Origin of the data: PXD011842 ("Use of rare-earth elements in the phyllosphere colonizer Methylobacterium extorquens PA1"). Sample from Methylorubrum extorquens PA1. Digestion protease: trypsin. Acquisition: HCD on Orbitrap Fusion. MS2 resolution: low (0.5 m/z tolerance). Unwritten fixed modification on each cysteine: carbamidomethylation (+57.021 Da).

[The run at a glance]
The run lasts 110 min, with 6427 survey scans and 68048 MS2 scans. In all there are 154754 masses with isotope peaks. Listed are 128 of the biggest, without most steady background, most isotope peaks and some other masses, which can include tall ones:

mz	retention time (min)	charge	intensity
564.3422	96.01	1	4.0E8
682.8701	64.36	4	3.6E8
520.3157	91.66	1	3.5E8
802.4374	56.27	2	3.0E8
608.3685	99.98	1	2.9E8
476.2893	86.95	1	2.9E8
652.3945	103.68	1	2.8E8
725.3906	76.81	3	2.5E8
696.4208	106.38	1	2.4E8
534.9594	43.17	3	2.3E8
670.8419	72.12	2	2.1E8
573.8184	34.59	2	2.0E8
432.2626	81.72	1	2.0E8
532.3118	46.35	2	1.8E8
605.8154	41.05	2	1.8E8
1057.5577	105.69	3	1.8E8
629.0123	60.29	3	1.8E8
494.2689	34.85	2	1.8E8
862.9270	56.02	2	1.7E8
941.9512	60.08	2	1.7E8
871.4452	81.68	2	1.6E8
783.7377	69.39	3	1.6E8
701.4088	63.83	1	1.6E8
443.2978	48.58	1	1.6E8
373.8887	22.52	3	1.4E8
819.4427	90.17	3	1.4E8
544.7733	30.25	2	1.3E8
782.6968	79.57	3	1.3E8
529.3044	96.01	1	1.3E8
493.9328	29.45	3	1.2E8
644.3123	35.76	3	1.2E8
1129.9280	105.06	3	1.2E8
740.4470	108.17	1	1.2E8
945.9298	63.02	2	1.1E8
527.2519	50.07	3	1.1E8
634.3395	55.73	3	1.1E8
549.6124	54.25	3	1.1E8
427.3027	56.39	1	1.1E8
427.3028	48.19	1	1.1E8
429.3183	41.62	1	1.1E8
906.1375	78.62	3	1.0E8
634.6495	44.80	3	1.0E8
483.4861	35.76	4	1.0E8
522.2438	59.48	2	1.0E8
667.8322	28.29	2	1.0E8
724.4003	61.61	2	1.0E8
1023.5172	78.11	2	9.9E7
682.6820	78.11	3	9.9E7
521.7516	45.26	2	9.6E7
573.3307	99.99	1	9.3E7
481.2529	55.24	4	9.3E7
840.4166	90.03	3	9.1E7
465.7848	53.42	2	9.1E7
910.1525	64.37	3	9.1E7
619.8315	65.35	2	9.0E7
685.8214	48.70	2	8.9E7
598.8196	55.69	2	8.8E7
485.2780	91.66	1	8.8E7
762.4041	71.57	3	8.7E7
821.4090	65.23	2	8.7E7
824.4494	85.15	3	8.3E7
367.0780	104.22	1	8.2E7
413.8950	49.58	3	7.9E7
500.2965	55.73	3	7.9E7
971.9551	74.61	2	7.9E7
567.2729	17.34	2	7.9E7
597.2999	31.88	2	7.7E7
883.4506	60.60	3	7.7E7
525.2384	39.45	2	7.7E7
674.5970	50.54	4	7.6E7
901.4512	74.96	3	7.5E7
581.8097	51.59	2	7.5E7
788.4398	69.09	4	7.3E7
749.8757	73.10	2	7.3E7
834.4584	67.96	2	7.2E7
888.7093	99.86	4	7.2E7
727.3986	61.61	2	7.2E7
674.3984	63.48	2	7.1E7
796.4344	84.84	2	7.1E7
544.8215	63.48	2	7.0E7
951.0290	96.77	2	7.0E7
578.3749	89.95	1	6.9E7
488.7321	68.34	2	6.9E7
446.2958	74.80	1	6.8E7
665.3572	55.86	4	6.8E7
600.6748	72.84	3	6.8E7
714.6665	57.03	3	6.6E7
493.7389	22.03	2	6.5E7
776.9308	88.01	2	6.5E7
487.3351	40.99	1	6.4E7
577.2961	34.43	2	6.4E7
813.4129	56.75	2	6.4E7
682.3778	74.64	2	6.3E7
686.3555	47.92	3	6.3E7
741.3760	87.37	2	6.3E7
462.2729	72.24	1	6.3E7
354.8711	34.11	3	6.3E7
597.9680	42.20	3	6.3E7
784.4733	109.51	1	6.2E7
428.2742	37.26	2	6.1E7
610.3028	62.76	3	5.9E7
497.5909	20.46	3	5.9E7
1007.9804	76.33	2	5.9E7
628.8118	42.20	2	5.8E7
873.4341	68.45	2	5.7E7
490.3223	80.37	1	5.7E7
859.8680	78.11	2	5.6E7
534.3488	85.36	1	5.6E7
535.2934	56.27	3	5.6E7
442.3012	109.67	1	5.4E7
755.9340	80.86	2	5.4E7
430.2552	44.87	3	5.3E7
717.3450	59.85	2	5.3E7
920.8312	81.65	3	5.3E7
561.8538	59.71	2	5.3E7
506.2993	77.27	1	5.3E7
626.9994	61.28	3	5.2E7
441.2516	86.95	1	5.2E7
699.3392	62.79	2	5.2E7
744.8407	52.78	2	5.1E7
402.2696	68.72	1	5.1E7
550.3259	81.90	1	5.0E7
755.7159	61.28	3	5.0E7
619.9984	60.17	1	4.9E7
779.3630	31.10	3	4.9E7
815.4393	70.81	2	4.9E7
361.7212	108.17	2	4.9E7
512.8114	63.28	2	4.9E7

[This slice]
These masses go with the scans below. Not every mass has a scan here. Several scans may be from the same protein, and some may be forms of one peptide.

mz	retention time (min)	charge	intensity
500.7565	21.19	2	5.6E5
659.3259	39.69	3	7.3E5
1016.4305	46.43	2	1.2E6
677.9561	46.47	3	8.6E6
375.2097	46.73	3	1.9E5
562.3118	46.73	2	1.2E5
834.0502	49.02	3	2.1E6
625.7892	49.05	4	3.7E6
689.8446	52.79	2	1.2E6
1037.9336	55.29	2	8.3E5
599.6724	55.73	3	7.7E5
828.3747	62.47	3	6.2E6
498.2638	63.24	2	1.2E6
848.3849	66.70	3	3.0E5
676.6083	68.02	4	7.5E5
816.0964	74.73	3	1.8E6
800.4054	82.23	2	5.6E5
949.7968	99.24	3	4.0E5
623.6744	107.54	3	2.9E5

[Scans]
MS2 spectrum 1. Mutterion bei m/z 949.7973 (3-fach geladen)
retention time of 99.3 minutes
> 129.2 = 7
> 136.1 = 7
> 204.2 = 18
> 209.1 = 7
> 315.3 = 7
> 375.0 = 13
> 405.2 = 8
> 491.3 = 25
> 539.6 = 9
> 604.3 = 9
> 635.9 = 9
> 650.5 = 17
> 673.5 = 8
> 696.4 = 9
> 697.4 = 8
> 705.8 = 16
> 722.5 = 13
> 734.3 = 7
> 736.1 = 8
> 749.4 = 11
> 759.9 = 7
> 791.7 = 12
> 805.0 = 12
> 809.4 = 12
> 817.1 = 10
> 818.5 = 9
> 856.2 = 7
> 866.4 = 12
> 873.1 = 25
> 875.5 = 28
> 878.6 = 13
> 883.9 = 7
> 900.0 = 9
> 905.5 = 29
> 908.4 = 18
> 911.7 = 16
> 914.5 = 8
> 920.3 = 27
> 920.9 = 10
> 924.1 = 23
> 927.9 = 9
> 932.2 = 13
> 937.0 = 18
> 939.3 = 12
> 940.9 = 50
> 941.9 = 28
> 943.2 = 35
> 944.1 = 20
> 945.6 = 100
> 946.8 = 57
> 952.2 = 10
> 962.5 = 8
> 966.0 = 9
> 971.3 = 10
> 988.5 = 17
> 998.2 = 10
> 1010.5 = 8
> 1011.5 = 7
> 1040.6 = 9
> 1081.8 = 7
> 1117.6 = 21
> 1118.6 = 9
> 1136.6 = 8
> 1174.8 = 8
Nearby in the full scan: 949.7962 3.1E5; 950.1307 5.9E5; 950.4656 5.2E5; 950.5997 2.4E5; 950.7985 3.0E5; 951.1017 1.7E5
Best candidate: AHNEMLLSDYLGETGVEIGDVISAEGK
Probability: 0.90
Source protein: Acetolactate synthase (KEC54_27820, A0AAX3WHF4, Methylorubrum extorquens)
Identified fragments: 875.5 -> y9, 491.3 -> y5, 1117.6 -> y11, 204.2 -> y2, 988.5 -> y10, 809.4 -> b7, 696.4 -> b6, 604.3 -> y6, 1118.6 -> y11 isotope, 818.5 -> y8, 405.2 -> b7++, 1174.8 -> b10, 136.1 -> immonium Y, 315.3 -> y3-H2O, 129.2 -> y1-H2O, 209.1 -> b2

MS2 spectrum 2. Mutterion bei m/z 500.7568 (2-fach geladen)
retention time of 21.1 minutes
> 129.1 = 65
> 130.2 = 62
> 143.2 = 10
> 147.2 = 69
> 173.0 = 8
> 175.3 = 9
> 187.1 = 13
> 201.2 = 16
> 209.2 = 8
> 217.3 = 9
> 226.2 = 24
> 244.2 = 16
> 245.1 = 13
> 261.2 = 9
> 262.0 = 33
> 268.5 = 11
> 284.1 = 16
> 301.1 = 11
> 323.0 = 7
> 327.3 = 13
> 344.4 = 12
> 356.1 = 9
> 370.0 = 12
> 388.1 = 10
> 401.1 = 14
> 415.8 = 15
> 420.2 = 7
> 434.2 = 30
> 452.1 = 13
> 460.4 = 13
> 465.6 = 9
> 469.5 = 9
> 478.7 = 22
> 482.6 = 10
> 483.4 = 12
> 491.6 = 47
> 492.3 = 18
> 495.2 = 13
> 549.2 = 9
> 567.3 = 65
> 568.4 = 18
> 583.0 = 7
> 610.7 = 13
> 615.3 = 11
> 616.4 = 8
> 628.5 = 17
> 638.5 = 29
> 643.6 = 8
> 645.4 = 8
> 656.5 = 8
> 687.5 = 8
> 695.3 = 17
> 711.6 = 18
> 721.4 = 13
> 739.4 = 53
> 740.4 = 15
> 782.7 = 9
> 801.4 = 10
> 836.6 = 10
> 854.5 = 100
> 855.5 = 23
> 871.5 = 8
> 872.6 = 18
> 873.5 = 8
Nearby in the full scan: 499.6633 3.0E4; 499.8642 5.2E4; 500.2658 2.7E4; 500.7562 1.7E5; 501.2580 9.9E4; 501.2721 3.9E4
Best candidate: (pyro)-QALRDATDK
Probability: 0.99
Source protein: Uncharacterized protein (BK022_03290, A0A1S1P9C9, Methylorubrum extorquens)
Identified fragments: 854.5 -> b8, 147.2 -> y1, 567.3 -> b5, 129.1 -> y1-H2O, 739.4 -> b7, 491.6 -> precursor-H2O++, 262.0 -> y2, 434.2 -> y4, 638.5 -> b6, 855.5 -> b8 isotope, 568.4 -> b5 isotope, 740.4 -> b7 isotope, 721.4 -> b7-H2O, 549.2 -> y5, 871.5 -> y8-H2O, 687.5 -> y6-H2O

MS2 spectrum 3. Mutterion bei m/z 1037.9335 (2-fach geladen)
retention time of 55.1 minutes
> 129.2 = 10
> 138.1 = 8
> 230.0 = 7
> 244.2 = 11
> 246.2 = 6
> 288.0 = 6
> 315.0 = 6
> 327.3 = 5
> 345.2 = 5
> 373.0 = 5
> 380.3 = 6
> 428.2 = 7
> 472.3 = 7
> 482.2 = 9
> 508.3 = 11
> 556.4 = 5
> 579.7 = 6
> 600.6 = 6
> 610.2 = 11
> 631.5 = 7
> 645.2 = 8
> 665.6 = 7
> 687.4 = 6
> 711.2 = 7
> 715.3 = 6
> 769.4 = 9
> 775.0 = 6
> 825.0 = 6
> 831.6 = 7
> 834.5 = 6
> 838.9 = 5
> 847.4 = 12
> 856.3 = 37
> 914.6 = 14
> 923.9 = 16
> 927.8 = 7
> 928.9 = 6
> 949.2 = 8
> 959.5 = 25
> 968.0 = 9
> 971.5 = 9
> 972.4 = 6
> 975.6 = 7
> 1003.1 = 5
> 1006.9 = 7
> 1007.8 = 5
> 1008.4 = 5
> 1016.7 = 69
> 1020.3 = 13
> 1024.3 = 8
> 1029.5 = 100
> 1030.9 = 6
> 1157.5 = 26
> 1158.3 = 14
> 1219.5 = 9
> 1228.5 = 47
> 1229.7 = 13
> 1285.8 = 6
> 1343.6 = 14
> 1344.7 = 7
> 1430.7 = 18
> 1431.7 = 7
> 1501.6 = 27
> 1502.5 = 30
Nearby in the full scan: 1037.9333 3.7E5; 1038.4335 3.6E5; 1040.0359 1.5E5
Best candidate: (carb)-DATDKASDAWDSASEYGSR
Probability: 0.65
Also possible: anything else, 0.35
Source protein: Uncharacterized protein (BK022_03290, A0A1S1P9C9, Methylorubrum extorquens), if the peptide is right
Identified fragments: 1228.5 -> y11, 856.3 -> y8, 1502.5 -> y14 isotope, 1501.6 -> y14, 1157.5 -> y10, 1430.7 -> y13, 923.9 -> y17++, 1343.6 -> y12, 914.6 -> y17-H2O++, 1158.3 -> y10 isotope, 1229.7 -> y11 isotope, 847.4 -> b8, 610.2 -> b11++, 244.2 -> y2-H2O, 482.2 -> y4, 1219.5 -> b11, 971.5 -> y9, 769.4 -> y7, 645.2 -> b6, 428.2 -> b4-H2O, 1431.7 -> y13 isotope, 1344.7 -> y12 isotope, 230.0 -> b2, 972.4 -> y9 isotope, 715.3 -> b7-NH3

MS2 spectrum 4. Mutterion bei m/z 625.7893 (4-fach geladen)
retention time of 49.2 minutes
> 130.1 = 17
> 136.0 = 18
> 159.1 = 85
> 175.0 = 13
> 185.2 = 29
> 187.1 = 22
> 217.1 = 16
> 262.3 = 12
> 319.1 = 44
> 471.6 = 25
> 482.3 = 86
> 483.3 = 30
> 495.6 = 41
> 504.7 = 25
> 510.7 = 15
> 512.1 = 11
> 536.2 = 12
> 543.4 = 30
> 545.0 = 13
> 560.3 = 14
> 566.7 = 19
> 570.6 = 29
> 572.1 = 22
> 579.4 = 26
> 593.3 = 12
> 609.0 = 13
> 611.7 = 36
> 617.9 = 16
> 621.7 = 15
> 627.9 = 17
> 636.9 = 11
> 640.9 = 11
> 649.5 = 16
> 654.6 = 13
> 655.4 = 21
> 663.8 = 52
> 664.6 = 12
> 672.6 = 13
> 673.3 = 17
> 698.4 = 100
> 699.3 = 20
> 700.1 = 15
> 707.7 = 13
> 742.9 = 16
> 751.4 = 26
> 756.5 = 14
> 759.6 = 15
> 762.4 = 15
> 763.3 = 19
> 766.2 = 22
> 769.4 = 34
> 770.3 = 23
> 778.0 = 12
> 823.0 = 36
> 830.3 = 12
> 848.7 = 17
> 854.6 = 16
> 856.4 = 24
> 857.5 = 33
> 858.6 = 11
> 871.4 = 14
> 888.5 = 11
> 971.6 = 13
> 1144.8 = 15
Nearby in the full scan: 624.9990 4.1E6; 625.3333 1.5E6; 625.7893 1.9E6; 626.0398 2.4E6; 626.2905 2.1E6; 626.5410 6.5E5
Best candidate: QALRDATDKASDAWDSASEYGSR
Probability: 0.99
Source protein: Uncharacterized protein (BK022_03290, A0A1S1P9C9, Methylorubrum extorquens)
Identified fragments: 698.4 -> y6, 482.3 -> y4, 159.1 -> immonium W, 319.1 -> y3, 823.0 -> b15++, 769.4 -> y7, 857.5 -> b16-H2O++, 483.3 -> y4 isotope, 579.4 -> b11++ or y10++, 751.4 -> y14++ or y7-H2O, 856.4 -> y8, 655.4 -> b6, 699.3 -> y6 isotope, 136.0 -> immonium Y, 627.9 -> b12-H2O++, 756.5 -> b7 or b14-H2O++, 871.4 -> b8, 672.6 -> b13++ or y12++, 971.6 -> y9 or a9, 262.3 -> y2, 593.3 -> y5-H2O, 636.9 -> b12++

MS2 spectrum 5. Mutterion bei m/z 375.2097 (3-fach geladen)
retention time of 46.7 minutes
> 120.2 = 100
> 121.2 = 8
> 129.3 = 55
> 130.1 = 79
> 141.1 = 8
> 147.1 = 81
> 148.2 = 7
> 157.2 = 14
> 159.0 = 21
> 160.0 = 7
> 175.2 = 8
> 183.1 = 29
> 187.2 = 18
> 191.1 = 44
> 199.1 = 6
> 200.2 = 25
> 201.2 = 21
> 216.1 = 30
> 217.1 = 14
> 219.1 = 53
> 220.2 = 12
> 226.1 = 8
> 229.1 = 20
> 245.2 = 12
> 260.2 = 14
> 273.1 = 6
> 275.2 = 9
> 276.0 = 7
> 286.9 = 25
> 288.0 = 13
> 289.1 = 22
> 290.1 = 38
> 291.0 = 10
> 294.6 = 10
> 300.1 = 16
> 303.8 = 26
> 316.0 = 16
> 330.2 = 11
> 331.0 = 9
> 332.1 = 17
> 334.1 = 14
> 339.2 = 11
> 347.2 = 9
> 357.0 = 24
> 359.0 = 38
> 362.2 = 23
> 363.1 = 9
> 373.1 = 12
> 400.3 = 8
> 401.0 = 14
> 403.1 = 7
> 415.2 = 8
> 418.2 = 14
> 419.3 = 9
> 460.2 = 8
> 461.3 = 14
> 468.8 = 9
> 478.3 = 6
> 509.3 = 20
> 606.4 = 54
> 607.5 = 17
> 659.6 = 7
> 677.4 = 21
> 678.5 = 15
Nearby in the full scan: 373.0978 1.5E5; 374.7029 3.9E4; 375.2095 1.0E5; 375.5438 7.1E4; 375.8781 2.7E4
Best candidate: LDAFAPFSKK
Probability: 0.99
Source protein: Acetolactate synthase (KEC54_27820, A0AAX3WHF4, Methylorubrum extorquens)
Identified fragments: 120.2 -> immonium F, 147.1 -> y1, 130.1 -> y1-NH3, 606.4 -> y5, 303.8 -> y5++, 362.2 -> y3, 677.4 -> y6, 229.1 -> b2, 509.3 -> y4, 607.5 -> y5 isotope, 300.1 -> b3, 339.2 -> y6++, 275.2 -> y2

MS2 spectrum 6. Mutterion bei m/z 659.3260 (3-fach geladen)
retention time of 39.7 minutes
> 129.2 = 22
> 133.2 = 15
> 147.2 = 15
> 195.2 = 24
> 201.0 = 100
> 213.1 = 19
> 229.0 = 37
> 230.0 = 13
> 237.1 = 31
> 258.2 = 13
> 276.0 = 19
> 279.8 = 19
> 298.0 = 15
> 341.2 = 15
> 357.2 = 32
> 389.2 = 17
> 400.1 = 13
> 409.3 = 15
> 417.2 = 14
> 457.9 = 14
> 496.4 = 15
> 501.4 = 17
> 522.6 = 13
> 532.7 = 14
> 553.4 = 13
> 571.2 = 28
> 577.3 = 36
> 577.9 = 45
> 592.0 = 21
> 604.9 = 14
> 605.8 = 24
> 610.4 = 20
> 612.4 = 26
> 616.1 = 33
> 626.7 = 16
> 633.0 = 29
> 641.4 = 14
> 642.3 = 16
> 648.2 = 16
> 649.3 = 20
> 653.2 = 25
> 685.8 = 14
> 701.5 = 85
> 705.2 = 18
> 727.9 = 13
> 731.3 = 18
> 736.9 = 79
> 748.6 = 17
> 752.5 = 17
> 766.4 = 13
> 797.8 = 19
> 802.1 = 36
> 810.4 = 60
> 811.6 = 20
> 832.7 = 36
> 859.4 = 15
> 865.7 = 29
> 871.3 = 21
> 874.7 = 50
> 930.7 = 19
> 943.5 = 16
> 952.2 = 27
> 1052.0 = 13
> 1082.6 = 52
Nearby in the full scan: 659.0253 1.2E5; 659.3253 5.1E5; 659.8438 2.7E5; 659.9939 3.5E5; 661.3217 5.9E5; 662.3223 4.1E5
Best candidate: DIQFASGVYSRPAQDGHK
Probability: 0.90
Source protein: Acetolactate synthase (KEC54_27820, A0AAX3WHF4, Methylorubrum extorquens)
Identified fragments: 201.0 -> a2, 701.5 -> y13++, 736.9 -> y14++, 810.4 -> y15++, 874.7 -> y16++, 229.0 -> b2, 357.2 -> b3, 129.2 -> y1-H2O, 752.5 -> y7, 147.2 -> y1, 341.2 -> y3

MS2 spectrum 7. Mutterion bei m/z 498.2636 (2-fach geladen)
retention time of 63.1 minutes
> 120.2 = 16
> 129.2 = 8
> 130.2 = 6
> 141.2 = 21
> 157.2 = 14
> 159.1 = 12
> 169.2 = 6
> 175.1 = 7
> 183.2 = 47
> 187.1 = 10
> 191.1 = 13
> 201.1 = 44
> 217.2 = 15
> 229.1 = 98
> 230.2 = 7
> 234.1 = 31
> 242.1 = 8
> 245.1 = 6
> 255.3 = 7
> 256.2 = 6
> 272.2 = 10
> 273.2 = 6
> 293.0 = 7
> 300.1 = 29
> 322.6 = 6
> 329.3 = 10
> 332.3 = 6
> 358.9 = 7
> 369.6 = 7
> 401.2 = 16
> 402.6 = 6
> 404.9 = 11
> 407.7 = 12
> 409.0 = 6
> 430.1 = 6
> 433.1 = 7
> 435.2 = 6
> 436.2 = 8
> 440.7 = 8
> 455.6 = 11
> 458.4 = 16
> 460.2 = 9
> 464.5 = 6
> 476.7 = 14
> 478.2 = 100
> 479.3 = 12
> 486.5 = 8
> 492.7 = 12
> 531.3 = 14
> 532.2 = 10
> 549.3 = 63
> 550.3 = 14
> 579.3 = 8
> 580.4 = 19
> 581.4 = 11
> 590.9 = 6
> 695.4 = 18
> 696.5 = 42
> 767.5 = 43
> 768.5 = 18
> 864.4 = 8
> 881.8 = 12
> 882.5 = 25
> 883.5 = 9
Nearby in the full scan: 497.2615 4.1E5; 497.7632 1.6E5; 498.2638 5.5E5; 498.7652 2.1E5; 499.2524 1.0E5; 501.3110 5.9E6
Against scan 5, the neutral mass is about 128.09 Da lighter. Shared peaks include scan 5's b2 and b3. Moved by the same mass: scan 5's y3 to 234.1 (y2 here), y5 to 478.2 (y4 here), y6 to 549.3 (y5 here).
Best candidate: LDAFAPFSK
Probability: 0.99
Source protein: Acetolactate synthase (KEC54_27820, A0AAX3WHF4, Methylorubrum extorquens)
Identified fragments: 478.2 -> y4, 229.1 -> b2, 549.3 -> y5, 201.1 -> a2, 767.5 -> y7, 696.5 -> y6, 234.1 -> y2, 300.1 -> b3, 882.5 -> y8, 768.5 -> y7 isotope, 120.2 -> immonium F, 217.2 -> y2-NH3, 550.3 -> y5 isotope, 531.3 -> y5-H2O, 479.3 -> y4 isotope, 272.2 -> a3, 883.5 -> y8 isotope, 129.2 -> y1-H2O, 864.4 -> y8-H2O

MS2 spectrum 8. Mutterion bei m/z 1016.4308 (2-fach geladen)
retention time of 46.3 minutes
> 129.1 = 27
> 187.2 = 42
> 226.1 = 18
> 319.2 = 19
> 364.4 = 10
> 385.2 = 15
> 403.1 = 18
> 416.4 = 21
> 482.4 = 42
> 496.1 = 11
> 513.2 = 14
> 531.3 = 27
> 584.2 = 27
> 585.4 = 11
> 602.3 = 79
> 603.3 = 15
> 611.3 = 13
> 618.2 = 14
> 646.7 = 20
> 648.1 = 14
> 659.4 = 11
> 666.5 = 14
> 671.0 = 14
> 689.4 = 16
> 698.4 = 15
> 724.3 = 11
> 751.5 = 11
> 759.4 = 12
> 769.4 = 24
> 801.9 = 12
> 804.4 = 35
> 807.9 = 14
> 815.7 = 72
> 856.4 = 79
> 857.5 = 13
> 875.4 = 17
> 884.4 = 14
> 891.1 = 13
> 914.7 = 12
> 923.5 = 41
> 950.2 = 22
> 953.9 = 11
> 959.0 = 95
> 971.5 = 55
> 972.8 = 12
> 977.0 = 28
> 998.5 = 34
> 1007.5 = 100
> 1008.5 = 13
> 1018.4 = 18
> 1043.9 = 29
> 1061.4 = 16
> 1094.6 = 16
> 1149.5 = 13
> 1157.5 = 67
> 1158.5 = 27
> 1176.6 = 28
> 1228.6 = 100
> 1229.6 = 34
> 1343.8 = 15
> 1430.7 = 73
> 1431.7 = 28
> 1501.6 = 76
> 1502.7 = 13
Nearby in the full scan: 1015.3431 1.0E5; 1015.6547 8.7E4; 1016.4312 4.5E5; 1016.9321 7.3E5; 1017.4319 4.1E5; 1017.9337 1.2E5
Compared with scan 4, this peptide measures about 468.28 Da lighter. The peaks in common include scan 4's y3, y4, y6, y7 and y8. Shifted by that mass: scan 4's b6 to 187.2 (b2 here), b8 to 403.1 (b4 here).
Best candidate: DATDKASDAWDSASEYGSR
Probability: 0.99
Source protein: Uncharacterized protein (BK022_03290, A0A1S1P9C9, Methylorubrum extorquens)
Identified fragments: 1228.6 -> y11, 1007.5 -> precursor-H2O++, 959.0 -> y18++, 602.3 -> b6, 856.4 -> y8, 1501.6 -> y14, 1430.7 -> y13, 815.7 -> y15++, 1157.5 -> y10, 971.5 -> y9, 187.2 -> b2, 482.4 -> y4, 923.5 -> y17++, 804.4 -> b8, 1229.6 -> y11 isotope, 1176.6 -> b11, 1431.7 -> y13 isotope, 531.3 -> b5, 769.4 -> y7, 319.2 -> y3, 403.1 -> b4, 875.4 -> b9, 1061.4 -> b10, 689.4 -> b7, 698.4 -> y6, 603.3 -> b6 isotope, 385.2 -> b4-H2O, 611.3 -> y5, 1502.7 -> y14 isotope, 751.5 -> y14++ or y7-H2O

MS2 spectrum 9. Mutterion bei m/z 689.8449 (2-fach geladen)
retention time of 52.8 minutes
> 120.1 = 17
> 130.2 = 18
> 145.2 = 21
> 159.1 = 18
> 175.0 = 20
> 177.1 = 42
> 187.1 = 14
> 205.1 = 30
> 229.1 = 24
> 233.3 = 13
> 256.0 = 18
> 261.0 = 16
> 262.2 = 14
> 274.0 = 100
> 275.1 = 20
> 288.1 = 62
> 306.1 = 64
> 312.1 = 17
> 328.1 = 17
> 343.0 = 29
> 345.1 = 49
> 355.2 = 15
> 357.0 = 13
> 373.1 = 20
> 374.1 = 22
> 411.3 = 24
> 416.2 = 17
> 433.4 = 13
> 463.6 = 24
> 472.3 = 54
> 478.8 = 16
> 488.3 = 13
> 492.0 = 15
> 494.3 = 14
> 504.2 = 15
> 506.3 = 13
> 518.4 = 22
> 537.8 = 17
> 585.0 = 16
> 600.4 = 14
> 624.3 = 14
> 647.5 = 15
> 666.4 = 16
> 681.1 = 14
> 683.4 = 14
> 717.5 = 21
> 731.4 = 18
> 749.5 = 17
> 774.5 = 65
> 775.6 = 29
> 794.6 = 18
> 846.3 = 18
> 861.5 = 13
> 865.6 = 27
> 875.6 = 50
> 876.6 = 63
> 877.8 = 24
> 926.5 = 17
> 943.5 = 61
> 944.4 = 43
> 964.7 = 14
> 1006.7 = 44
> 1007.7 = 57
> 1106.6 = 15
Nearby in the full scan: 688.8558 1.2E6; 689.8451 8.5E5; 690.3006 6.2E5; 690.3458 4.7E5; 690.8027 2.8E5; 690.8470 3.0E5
Best candidate: SGEVMTGAQMVIR
Probability: 0.99
Source protein: Acetolactate synthase (KEC54_27820, A0AAX3WHF4, Methylorubrum extorquens)
Identified fragments: 274.0 -> b3, 774.5 -> y7, 875.6 -> y8, 1006.7 -> y9, 775.6 -> y7 isotope, 518.4 -> y4, 717.5 -> y6, 145.2 -> b2, 504.2 -> b5, 355.2 -> b4-H2O, 681.1 -> precursor-H2O++, 861.5 -> b9

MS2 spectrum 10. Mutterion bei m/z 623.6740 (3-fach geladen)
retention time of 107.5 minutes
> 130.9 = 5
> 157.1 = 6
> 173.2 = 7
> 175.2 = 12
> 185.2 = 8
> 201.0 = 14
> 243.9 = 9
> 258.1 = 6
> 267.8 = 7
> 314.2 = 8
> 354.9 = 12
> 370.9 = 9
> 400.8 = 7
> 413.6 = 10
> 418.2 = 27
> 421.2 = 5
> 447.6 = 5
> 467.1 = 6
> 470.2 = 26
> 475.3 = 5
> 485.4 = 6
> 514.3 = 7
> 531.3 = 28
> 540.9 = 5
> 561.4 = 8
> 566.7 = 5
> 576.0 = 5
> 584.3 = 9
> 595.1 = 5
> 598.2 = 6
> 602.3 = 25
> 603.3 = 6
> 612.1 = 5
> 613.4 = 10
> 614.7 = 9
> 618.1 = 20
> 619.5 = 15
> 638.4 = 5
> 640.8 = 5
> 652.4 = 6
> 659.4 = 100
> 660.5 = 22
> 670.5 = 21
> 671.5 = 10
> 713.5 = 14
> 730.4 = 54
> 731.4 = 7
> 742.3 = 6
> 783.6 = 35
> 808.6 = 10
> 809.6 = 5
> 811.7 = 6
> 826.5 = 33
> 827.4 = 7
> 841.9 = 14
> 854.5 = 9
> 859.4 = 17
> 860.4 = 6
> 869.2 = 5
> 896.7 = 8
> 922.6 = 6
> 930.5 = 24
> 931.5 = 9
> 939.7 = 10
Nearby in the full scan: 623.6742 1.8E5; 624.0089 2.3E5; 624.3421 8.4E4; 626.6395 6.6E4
Best candidate: (carb)-LKELEGLLAEAGALNER
Probability: 0.55
Also possible: anything else, 0.45
Source protein: Methenyltetrahydrofolate cyclohydrolase (BK022_03810, A0A1S1P9A3, Methylorubrum extorquens), if the peptide is right
Identified fragments: 659.4 -> y6, 730.4 -> y7, 783.6 -> b15++, 826.5 -> b7, 531.3 -> y4, 418.2 -> y3, 470.2 -> b8++, 602.3 -> y5, 930.5 -> y9, 660.5 -> y6 isotope, 859.4 -> y8, 713.5 -> b6, 175.2 -> y1, 939.7 -> b8, 808.6 -> b7-H2O, 931.5 -> y9 isotope, 584.3 -> y5-H2O, 561.4 -> b10-H2O++, 827.4 -> b7 isotope, 514.3 -> y4-NH3, 731.4 -> y7 isotope, 603.3 -> y5 isotope, 860.4 -> y8 isotope, 638.4 -> b5-H2O

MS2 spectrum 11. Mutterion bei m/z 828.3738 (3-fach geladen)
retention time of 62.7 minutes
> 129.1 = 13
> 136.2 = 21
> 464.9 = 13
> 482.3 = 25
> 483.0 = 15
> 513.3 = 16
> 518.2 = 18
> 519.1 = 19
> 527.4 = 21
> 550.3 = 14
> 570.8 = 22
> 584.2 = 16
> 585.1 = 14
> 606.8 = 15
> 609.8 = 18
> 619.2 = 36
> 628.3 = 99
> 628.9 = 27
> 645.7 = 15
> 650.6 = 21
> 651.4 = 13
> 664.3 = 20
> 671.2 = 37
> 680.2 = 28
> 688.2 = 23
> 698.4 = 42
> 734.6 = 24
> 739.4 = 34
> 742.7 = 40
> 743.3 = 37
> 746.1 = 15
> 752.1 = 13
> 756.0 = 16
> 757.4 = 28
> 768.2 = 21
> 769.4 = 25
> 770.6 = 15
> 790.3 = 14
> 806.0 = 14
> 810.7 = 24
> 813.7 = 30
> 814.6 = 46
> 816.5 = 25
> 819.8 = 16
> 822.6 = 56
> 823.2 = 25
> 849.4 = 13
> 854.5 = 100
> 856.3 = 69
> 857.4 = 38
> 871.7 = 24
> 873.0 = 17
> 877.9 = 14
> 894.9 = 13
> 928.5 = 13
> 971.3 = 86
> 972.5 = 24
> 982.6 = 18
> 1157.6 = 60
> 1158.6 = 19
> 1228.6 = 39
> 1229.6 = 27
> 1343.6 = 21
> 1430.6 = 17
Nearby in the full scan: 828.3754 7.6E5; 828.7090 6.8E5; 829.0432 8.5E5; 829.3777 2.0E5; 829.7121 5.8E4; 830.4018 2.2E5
Relative to scan 4, this peptide measures about 17.03 Da lighter. Shared peaks include scan 4's y4, y6, y7 and y8. Shifted by that mass, divided by the ion's charge: scan 4's b8 to 854.5, b12++ to 628.3, b15++ to 814.6.
Best candidate: (pyro)-QALRDATDKASDAWDSASEYGSR
Probability: 0.99
Source protein: Uncharacterized protein (BK022_03290, A0A1S1P9C9, Methylorubrum extorquens)
Identified fragments: 854.5 -> b8, 628.3 -> b12++, 971.3 -> y9, 856.3 -> y8, 1157.6 -> y10, 822.6 -> precursor-H2O+++, 814.6 -> b15++, 698.4 -> y6, 1228.6 -> y11, 857.4 -> y8 isotope, 739.4 -> b7, 757.4 -> b14++, 680.2 -> y6-H2O, 1229.6 -> y11 isotope, 769.4 -> y7, 482.3 -> y4, 972.5 -> y9 isotope, 570.8 -> b11++, 136.2 -> immonium Y, 527.4 -> b10++, 1343.6 -> y12, 1158.6 -> y10 isotope, 982.6 -> b9, 1430.6 -> y13, 873.0 -> y16++, 550.3 -> b5-NH3

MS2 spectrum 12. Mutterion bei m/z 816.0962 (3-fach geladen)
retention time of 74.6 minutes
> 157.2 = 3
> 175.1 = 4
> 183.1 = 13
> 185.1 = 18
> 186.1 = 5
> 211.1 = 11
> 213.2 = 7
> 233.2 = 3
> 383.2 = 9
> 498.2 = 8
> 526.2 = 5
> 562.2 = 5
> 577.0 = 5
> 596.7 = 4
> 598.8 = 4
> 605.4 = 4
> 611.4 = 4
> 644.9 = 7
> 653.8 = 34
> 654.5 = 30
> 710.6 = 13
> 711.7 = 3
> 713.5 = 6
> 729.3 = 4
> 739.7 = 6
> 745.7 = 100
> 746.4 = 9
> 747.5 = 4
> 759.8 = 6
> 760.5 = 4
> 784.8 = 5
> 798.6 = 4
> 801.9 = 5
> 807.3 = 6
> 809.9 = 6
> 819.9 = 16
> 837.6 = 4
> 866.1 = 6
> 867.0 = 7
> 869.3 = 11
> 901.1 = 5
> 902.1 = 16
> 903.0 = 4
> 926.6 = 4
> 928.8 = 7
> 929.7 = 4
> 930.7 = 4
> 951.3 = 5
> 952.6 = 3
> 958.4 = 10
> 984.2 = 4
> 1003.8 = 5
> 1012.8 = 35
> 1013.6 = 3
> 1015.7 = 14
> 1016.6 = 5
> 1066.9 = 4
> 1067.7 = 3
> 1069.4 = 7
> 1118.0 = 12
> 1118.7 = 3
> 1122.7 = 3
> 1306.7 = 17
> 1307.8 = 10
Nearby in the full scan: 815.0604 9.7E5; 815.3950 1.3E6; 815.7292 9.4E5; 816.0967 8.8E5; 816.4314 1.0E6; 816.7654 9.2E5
Best candidate: VLPLGDDVAFIPGHGPTGTLGQER
Probability: 0.99
Source protein: Uncharacterized protein (BK022_23085, A0A1S1P4N7, Methylorubrum extorquens)
Identified fragments: 1012.8 -> y20++, 653.8 -> y13++, 185.1 -> a2, 1306.7 -> y13, 819.9 -> y16++, 1015.7 -> y10, 710.6 -> y14++ or b7, 1118.0 -> y22++, 869.3 -> y17++, 1307.8 -> y13 isotope, 958.4 -> y9, 213.2 -> b2, 1069.4 -> y21++, 1016.6 -> y10 isotope, 577.0 -> y11++, 926.6 -> y18++, 984.2 -> y19++, 760.5 -> y7, 605.4 -> y12++

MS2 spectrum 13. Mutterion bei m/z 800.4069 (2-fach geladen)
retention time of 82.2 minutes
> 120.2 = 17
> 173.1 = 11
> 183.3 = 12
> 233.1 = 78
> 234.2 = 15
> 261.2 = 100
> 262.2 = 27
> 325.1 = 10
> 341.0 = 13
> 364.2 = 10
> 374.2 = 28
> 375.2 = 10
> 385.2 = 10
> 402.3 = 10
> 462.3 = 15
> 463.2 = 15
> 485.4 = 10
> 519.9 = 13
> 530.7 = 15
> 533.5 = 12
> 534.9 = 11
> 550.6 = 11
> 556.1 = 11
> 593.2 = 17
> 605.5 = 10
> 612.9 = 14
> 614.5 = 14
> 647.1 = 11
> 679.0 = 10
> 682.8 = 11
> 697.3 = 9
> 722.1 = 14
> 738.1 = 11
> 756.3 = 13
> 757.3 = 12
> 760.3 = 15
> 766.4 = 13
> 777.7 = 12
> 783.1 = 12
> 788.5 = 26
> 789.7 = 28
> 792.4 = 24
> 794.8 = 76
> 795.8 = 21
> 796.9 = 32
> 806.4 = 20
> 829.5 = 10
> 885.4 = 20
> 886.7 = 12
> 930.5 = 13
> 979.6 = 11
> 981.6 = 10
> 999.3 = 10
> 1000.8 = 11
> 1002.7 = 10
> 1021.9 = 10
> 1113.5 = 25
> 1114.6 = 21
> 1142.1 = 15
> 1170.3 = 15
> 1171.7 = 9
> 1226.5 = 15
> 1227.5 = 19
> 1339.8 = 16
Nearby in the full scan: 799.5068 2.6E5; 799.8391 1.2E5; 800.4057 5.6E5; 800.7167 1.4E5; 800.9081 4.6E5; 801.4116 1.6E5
Best candidate: IFILNNEYMGMVR
Probability: 0.99
Source protein: Acetolactate synthase (KEC54_27820, A0AAX3WHF4, Methylorubrum extorquens)
Identified fragments: 261.2 -> b2, 233.1 -> a2, 374.2 -> b3, 1113.5 -> y9, 1114.6 -> y9 isotope, 885.4 -> y7, 593.2 -> y5, 120.2 -> immonium F, 1339.8 -> y11, 462.3 -> y4, 1226.5 -> y10, 756.3 -> y6, 979.6 -> a8, 375.2 -> b3 isotope, 697.3 -> b6-H2O

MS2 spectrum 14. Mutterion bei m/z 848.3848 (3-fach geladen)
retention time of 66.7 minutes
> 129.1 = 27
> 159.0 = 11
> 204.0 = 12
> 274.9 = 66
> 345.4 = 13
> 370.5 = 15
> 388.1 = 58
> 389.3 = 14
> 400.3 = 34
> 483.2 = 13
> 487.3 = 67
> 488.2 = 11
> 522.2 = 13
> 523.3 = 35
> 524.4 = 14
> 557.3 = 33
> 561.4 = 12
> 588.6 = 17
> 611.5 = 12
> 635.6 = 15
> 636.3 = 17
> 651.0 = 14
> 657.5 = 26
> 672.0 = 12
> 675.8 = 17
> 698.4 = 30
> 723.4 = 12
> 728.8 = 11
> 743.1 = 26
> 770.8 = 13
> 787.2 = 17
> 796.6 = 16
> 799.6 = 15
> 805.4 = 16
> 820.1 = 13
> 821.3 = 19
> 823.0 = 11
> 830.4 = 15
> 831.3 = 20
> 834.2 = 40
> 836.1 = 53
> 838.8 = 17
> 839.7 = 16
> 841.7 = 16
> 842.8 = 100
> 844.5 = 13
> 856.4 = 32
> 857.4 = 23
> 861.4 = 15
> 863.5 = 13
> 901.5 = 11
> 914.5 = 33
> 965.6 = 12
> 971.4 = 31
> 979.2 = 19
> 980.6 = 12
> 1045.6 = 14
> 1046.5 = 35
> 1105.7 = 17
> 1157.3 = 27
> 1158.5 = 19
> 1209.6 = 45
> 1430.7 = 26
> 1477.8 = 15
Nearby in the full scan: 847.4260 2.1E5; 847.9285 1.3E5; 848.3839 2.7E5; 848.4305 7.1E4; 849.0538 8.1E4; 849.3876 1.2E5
Best candidate: no reliable match

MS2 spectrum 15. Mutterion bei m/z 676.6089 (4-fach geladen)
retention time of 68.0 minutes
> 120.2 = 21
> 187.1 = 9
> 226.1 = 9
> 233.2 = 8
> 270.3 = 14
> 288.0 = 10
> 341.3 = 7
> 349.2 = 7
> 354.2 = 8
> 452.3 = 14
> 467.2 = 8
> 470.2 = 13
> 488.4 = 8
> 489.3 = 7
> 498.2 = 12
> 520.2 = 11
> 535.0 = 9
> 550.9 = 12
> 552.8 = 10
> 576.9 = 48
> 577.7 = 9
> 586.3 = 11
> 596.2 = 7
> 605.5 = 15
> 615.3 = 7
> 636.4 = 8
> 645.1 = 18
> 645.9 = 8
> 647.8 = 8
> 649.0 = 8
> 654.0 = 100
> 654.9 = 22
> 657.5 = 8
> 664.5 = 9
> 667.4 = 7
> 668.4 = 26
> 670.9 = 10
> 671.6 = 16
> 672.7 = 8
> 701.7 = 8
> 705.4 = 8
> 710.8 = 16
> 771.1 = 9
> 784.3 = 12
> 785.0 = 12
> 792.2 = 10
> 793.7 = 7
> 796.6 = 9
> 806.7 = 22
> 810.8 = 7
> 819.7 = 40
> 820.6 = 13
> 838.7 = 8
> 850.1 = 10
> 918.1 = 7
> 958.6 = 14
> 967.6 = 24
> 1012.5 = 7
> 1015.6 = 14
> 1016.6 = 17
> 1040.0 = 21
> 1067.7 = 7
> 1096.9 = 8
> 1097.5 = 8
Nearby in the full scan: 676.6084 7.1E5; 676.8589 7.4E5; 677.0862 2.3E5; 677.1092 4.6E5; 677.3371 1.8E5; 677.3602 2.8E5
Against scan 12, the neutral mass is about 257.14 Da heavier. The peaks in common include scan 12's y9, y10, y11++, y12++, y13++, y16++ and y20++. Shifted by that mass: scan 12's b2 to 470.2 (b4 here).
Best candidate: EKVLPLGDDVAFIPGHGPTGTLGQER
Probability: 0.99
Source protein: Uncharacterized protein (BK022_23085, A0A1S1P4N7, Methylorubrum extorquens)
Identified fragments: 654.0 -> y13++, 576.9 -> y11++, 819.7 -> y16++, 967.6 -> b9, 120.2 -> immonium F, 710.8 -> y14++, 605.5 -> y12++, 958.6 -> y9, 1015.6 -> y10, 452.3 -> b4-H2O, 470.2 -> b4, 784.3 -> y15++, 649.0 -> b19+++, 1012.5 -> y20++, 615.3 -> b18+++

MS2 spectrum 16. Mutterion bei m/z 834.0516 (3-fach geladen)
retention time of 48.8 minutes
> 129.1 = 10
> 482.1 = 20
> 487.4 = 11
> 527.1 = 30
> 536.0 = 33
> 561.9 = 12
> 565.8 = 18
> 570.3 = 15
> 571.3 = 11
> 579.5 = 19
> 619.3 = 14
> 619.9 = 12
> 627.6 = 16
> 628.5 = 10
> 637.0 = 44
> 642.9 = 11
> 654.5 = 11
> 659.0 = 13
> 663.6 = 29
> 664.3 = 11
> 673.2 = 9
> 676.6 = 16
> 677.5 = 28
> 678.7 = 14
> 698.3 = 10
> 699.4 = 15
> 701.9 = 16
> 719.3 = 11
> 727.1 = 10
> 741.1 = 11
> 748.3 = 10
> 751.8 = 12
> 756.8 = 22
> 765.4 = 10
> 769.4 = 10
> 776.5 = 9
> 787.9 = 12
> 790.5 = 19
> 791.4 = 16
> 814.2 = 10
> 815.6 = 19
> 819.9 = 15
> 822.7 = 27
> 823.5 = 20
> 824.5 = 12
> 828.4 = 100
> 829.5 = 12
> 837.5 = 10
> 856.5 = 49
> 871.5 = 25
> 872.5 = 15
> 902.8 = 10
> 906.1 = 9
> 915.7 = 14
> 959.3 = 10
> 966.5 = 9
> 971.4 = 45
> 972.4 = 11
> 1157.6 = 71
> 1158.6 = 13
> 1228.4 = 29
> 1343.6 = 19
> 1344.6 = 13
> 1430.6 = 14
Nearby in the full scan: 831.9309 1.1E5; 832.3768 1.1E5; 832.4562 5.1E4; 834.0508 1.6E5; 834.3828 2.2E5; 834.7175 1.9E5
The same neutral mass as scan 4, in a different charge state and at about the same time. Shared peaks include that scan's b8, b12++, y4, y6, y7 and y8.
Best candidate: QALRDATDKASDAWDSASEYGSR
Probability: 0.99
Source protein: Uncharacterized protein (BK022_03290, A0A1S1P9C9, Methylorubrum extorquens)
Identified fragments: 828.4 -> precursor-H2O+++, 1157.6 -> y10, 856.5 -> y8, 971.4 -> y9, 637.0 -> b12++, 536.0 -> b10++, 1228.4 -> y11, 871.5 -> b8, 482.1 -> y4, 815.6 -> y15++, 579.5 -> b11++ or y10++, 1343.6 -> y12 or b13, 872.5 -> b8 isotope, 1430.6 -> y13, 1158.6 -> y10 isotope, 751.8 -> y14++, 972.4 -> y9 isotope, 698.3 -> y6, 769.4 -> y7, 765.4 -> b14++, 959.3 -> y18++

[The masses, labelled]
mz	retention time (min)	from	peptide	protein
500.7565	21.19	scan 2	(pyro)-QALRDATDK	Uncharacterized protein (A0A1S1P9C9)
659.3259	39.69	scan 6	DIQFASGVYSRPAQDGHK	Acetolactate synthase (A0AAX3WHF4)
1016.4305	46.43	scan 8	DATDKASDAWDSASEYGSR	Uncharacterized protein (A0A1S1P9C9)
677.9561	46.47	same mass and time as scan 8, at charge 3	DATDKASDAWDSASEYGSR	Uncharacterized protein (A0A1S1P9C9)
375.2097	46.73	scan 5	LDAFAPFSKK	Acetolactate synthase (A0AAX3WHF4)
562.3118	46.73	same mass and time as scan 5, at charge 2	LDAFAPFSKK	Acetolactate synthase (A0AAX3WHF4)
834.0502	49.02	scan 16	QALRDATDKASDAWDSASEYGSR	Uncharacterized protein (A0A1S1P9C9)
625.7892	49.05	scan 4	QALRDATDKASDAWDSASEYGSR	Uncharacterized protein (A0A1S1P9C9)
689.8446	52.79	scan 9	SGEVMTGAQMVIR	Acetolactate synthase (A0AAX3WHF4)
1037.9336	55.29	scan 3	(carb)-DATDKASDAWDSASEYGSR (uncertain)	Uncharacterized protein (A0A1S1P9C9), if the peptide is right
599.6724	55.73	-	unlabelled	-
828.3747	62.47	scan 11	(pyro)-QALRDATDKASDAWDSASEYGSR	Uncharacterized protein (A0A1S1P9C9)
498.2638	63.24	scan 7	LDAFAPFSK	Acetolactate synthase (A0AAX3WHF4)
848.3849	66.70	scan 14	unlabelled	-
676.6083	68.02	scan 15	EKVLPLGDDVAFIPGHGPTGTLGQER	Uncharacterized protein (A0A1S1P4N7)
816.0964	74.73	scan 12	VLPLGDDVAFIPGHGPTGTLGQER	Uncharacterized protein (A0A1S1P4N7)
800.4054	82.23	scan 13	IFILNNEYMGMVR	Acetolactate synthase (A0AAX3WHF4)
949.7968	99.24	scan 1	AHNEMLLSDYLGETGVEIGDVISAEGK	Acetolactate synthase (A0AAX3WHF4)
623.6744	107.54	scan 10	(carb)-LKELEGLLAEAGALNER (uncertain)	Methenyltetrahydrofolate cyclohydrolase (A0A1S1P9A3), if the peptide is right

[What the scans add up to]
- Scans 1, 5, 6, 7, 9 and 13: 6 peptides of Acetolactate synthase (KEC54_27820, A0AAX3WHF4, Methylorubrum extorquens). These scans cover residues 2-14, 166-183, 293-302, 473-485 and 562-588 of its 591 residues.
- Scans 2, 4, 8, 11 and 16: 3 peptides of Uncharacterized protein (BK022_03290, A0A1S1P9C9, Methylorubrum extorquens). These scans cover residues 76-98 of its 155 residues. Scan 3 may belong here too.
- Scans 12 and 15: 2 peptides of Uncharacterized protein (BK022_23085, A0A1S1P4N7, Methylorubrum extorquens). These scans cover residues 181-206 of its 214 residues.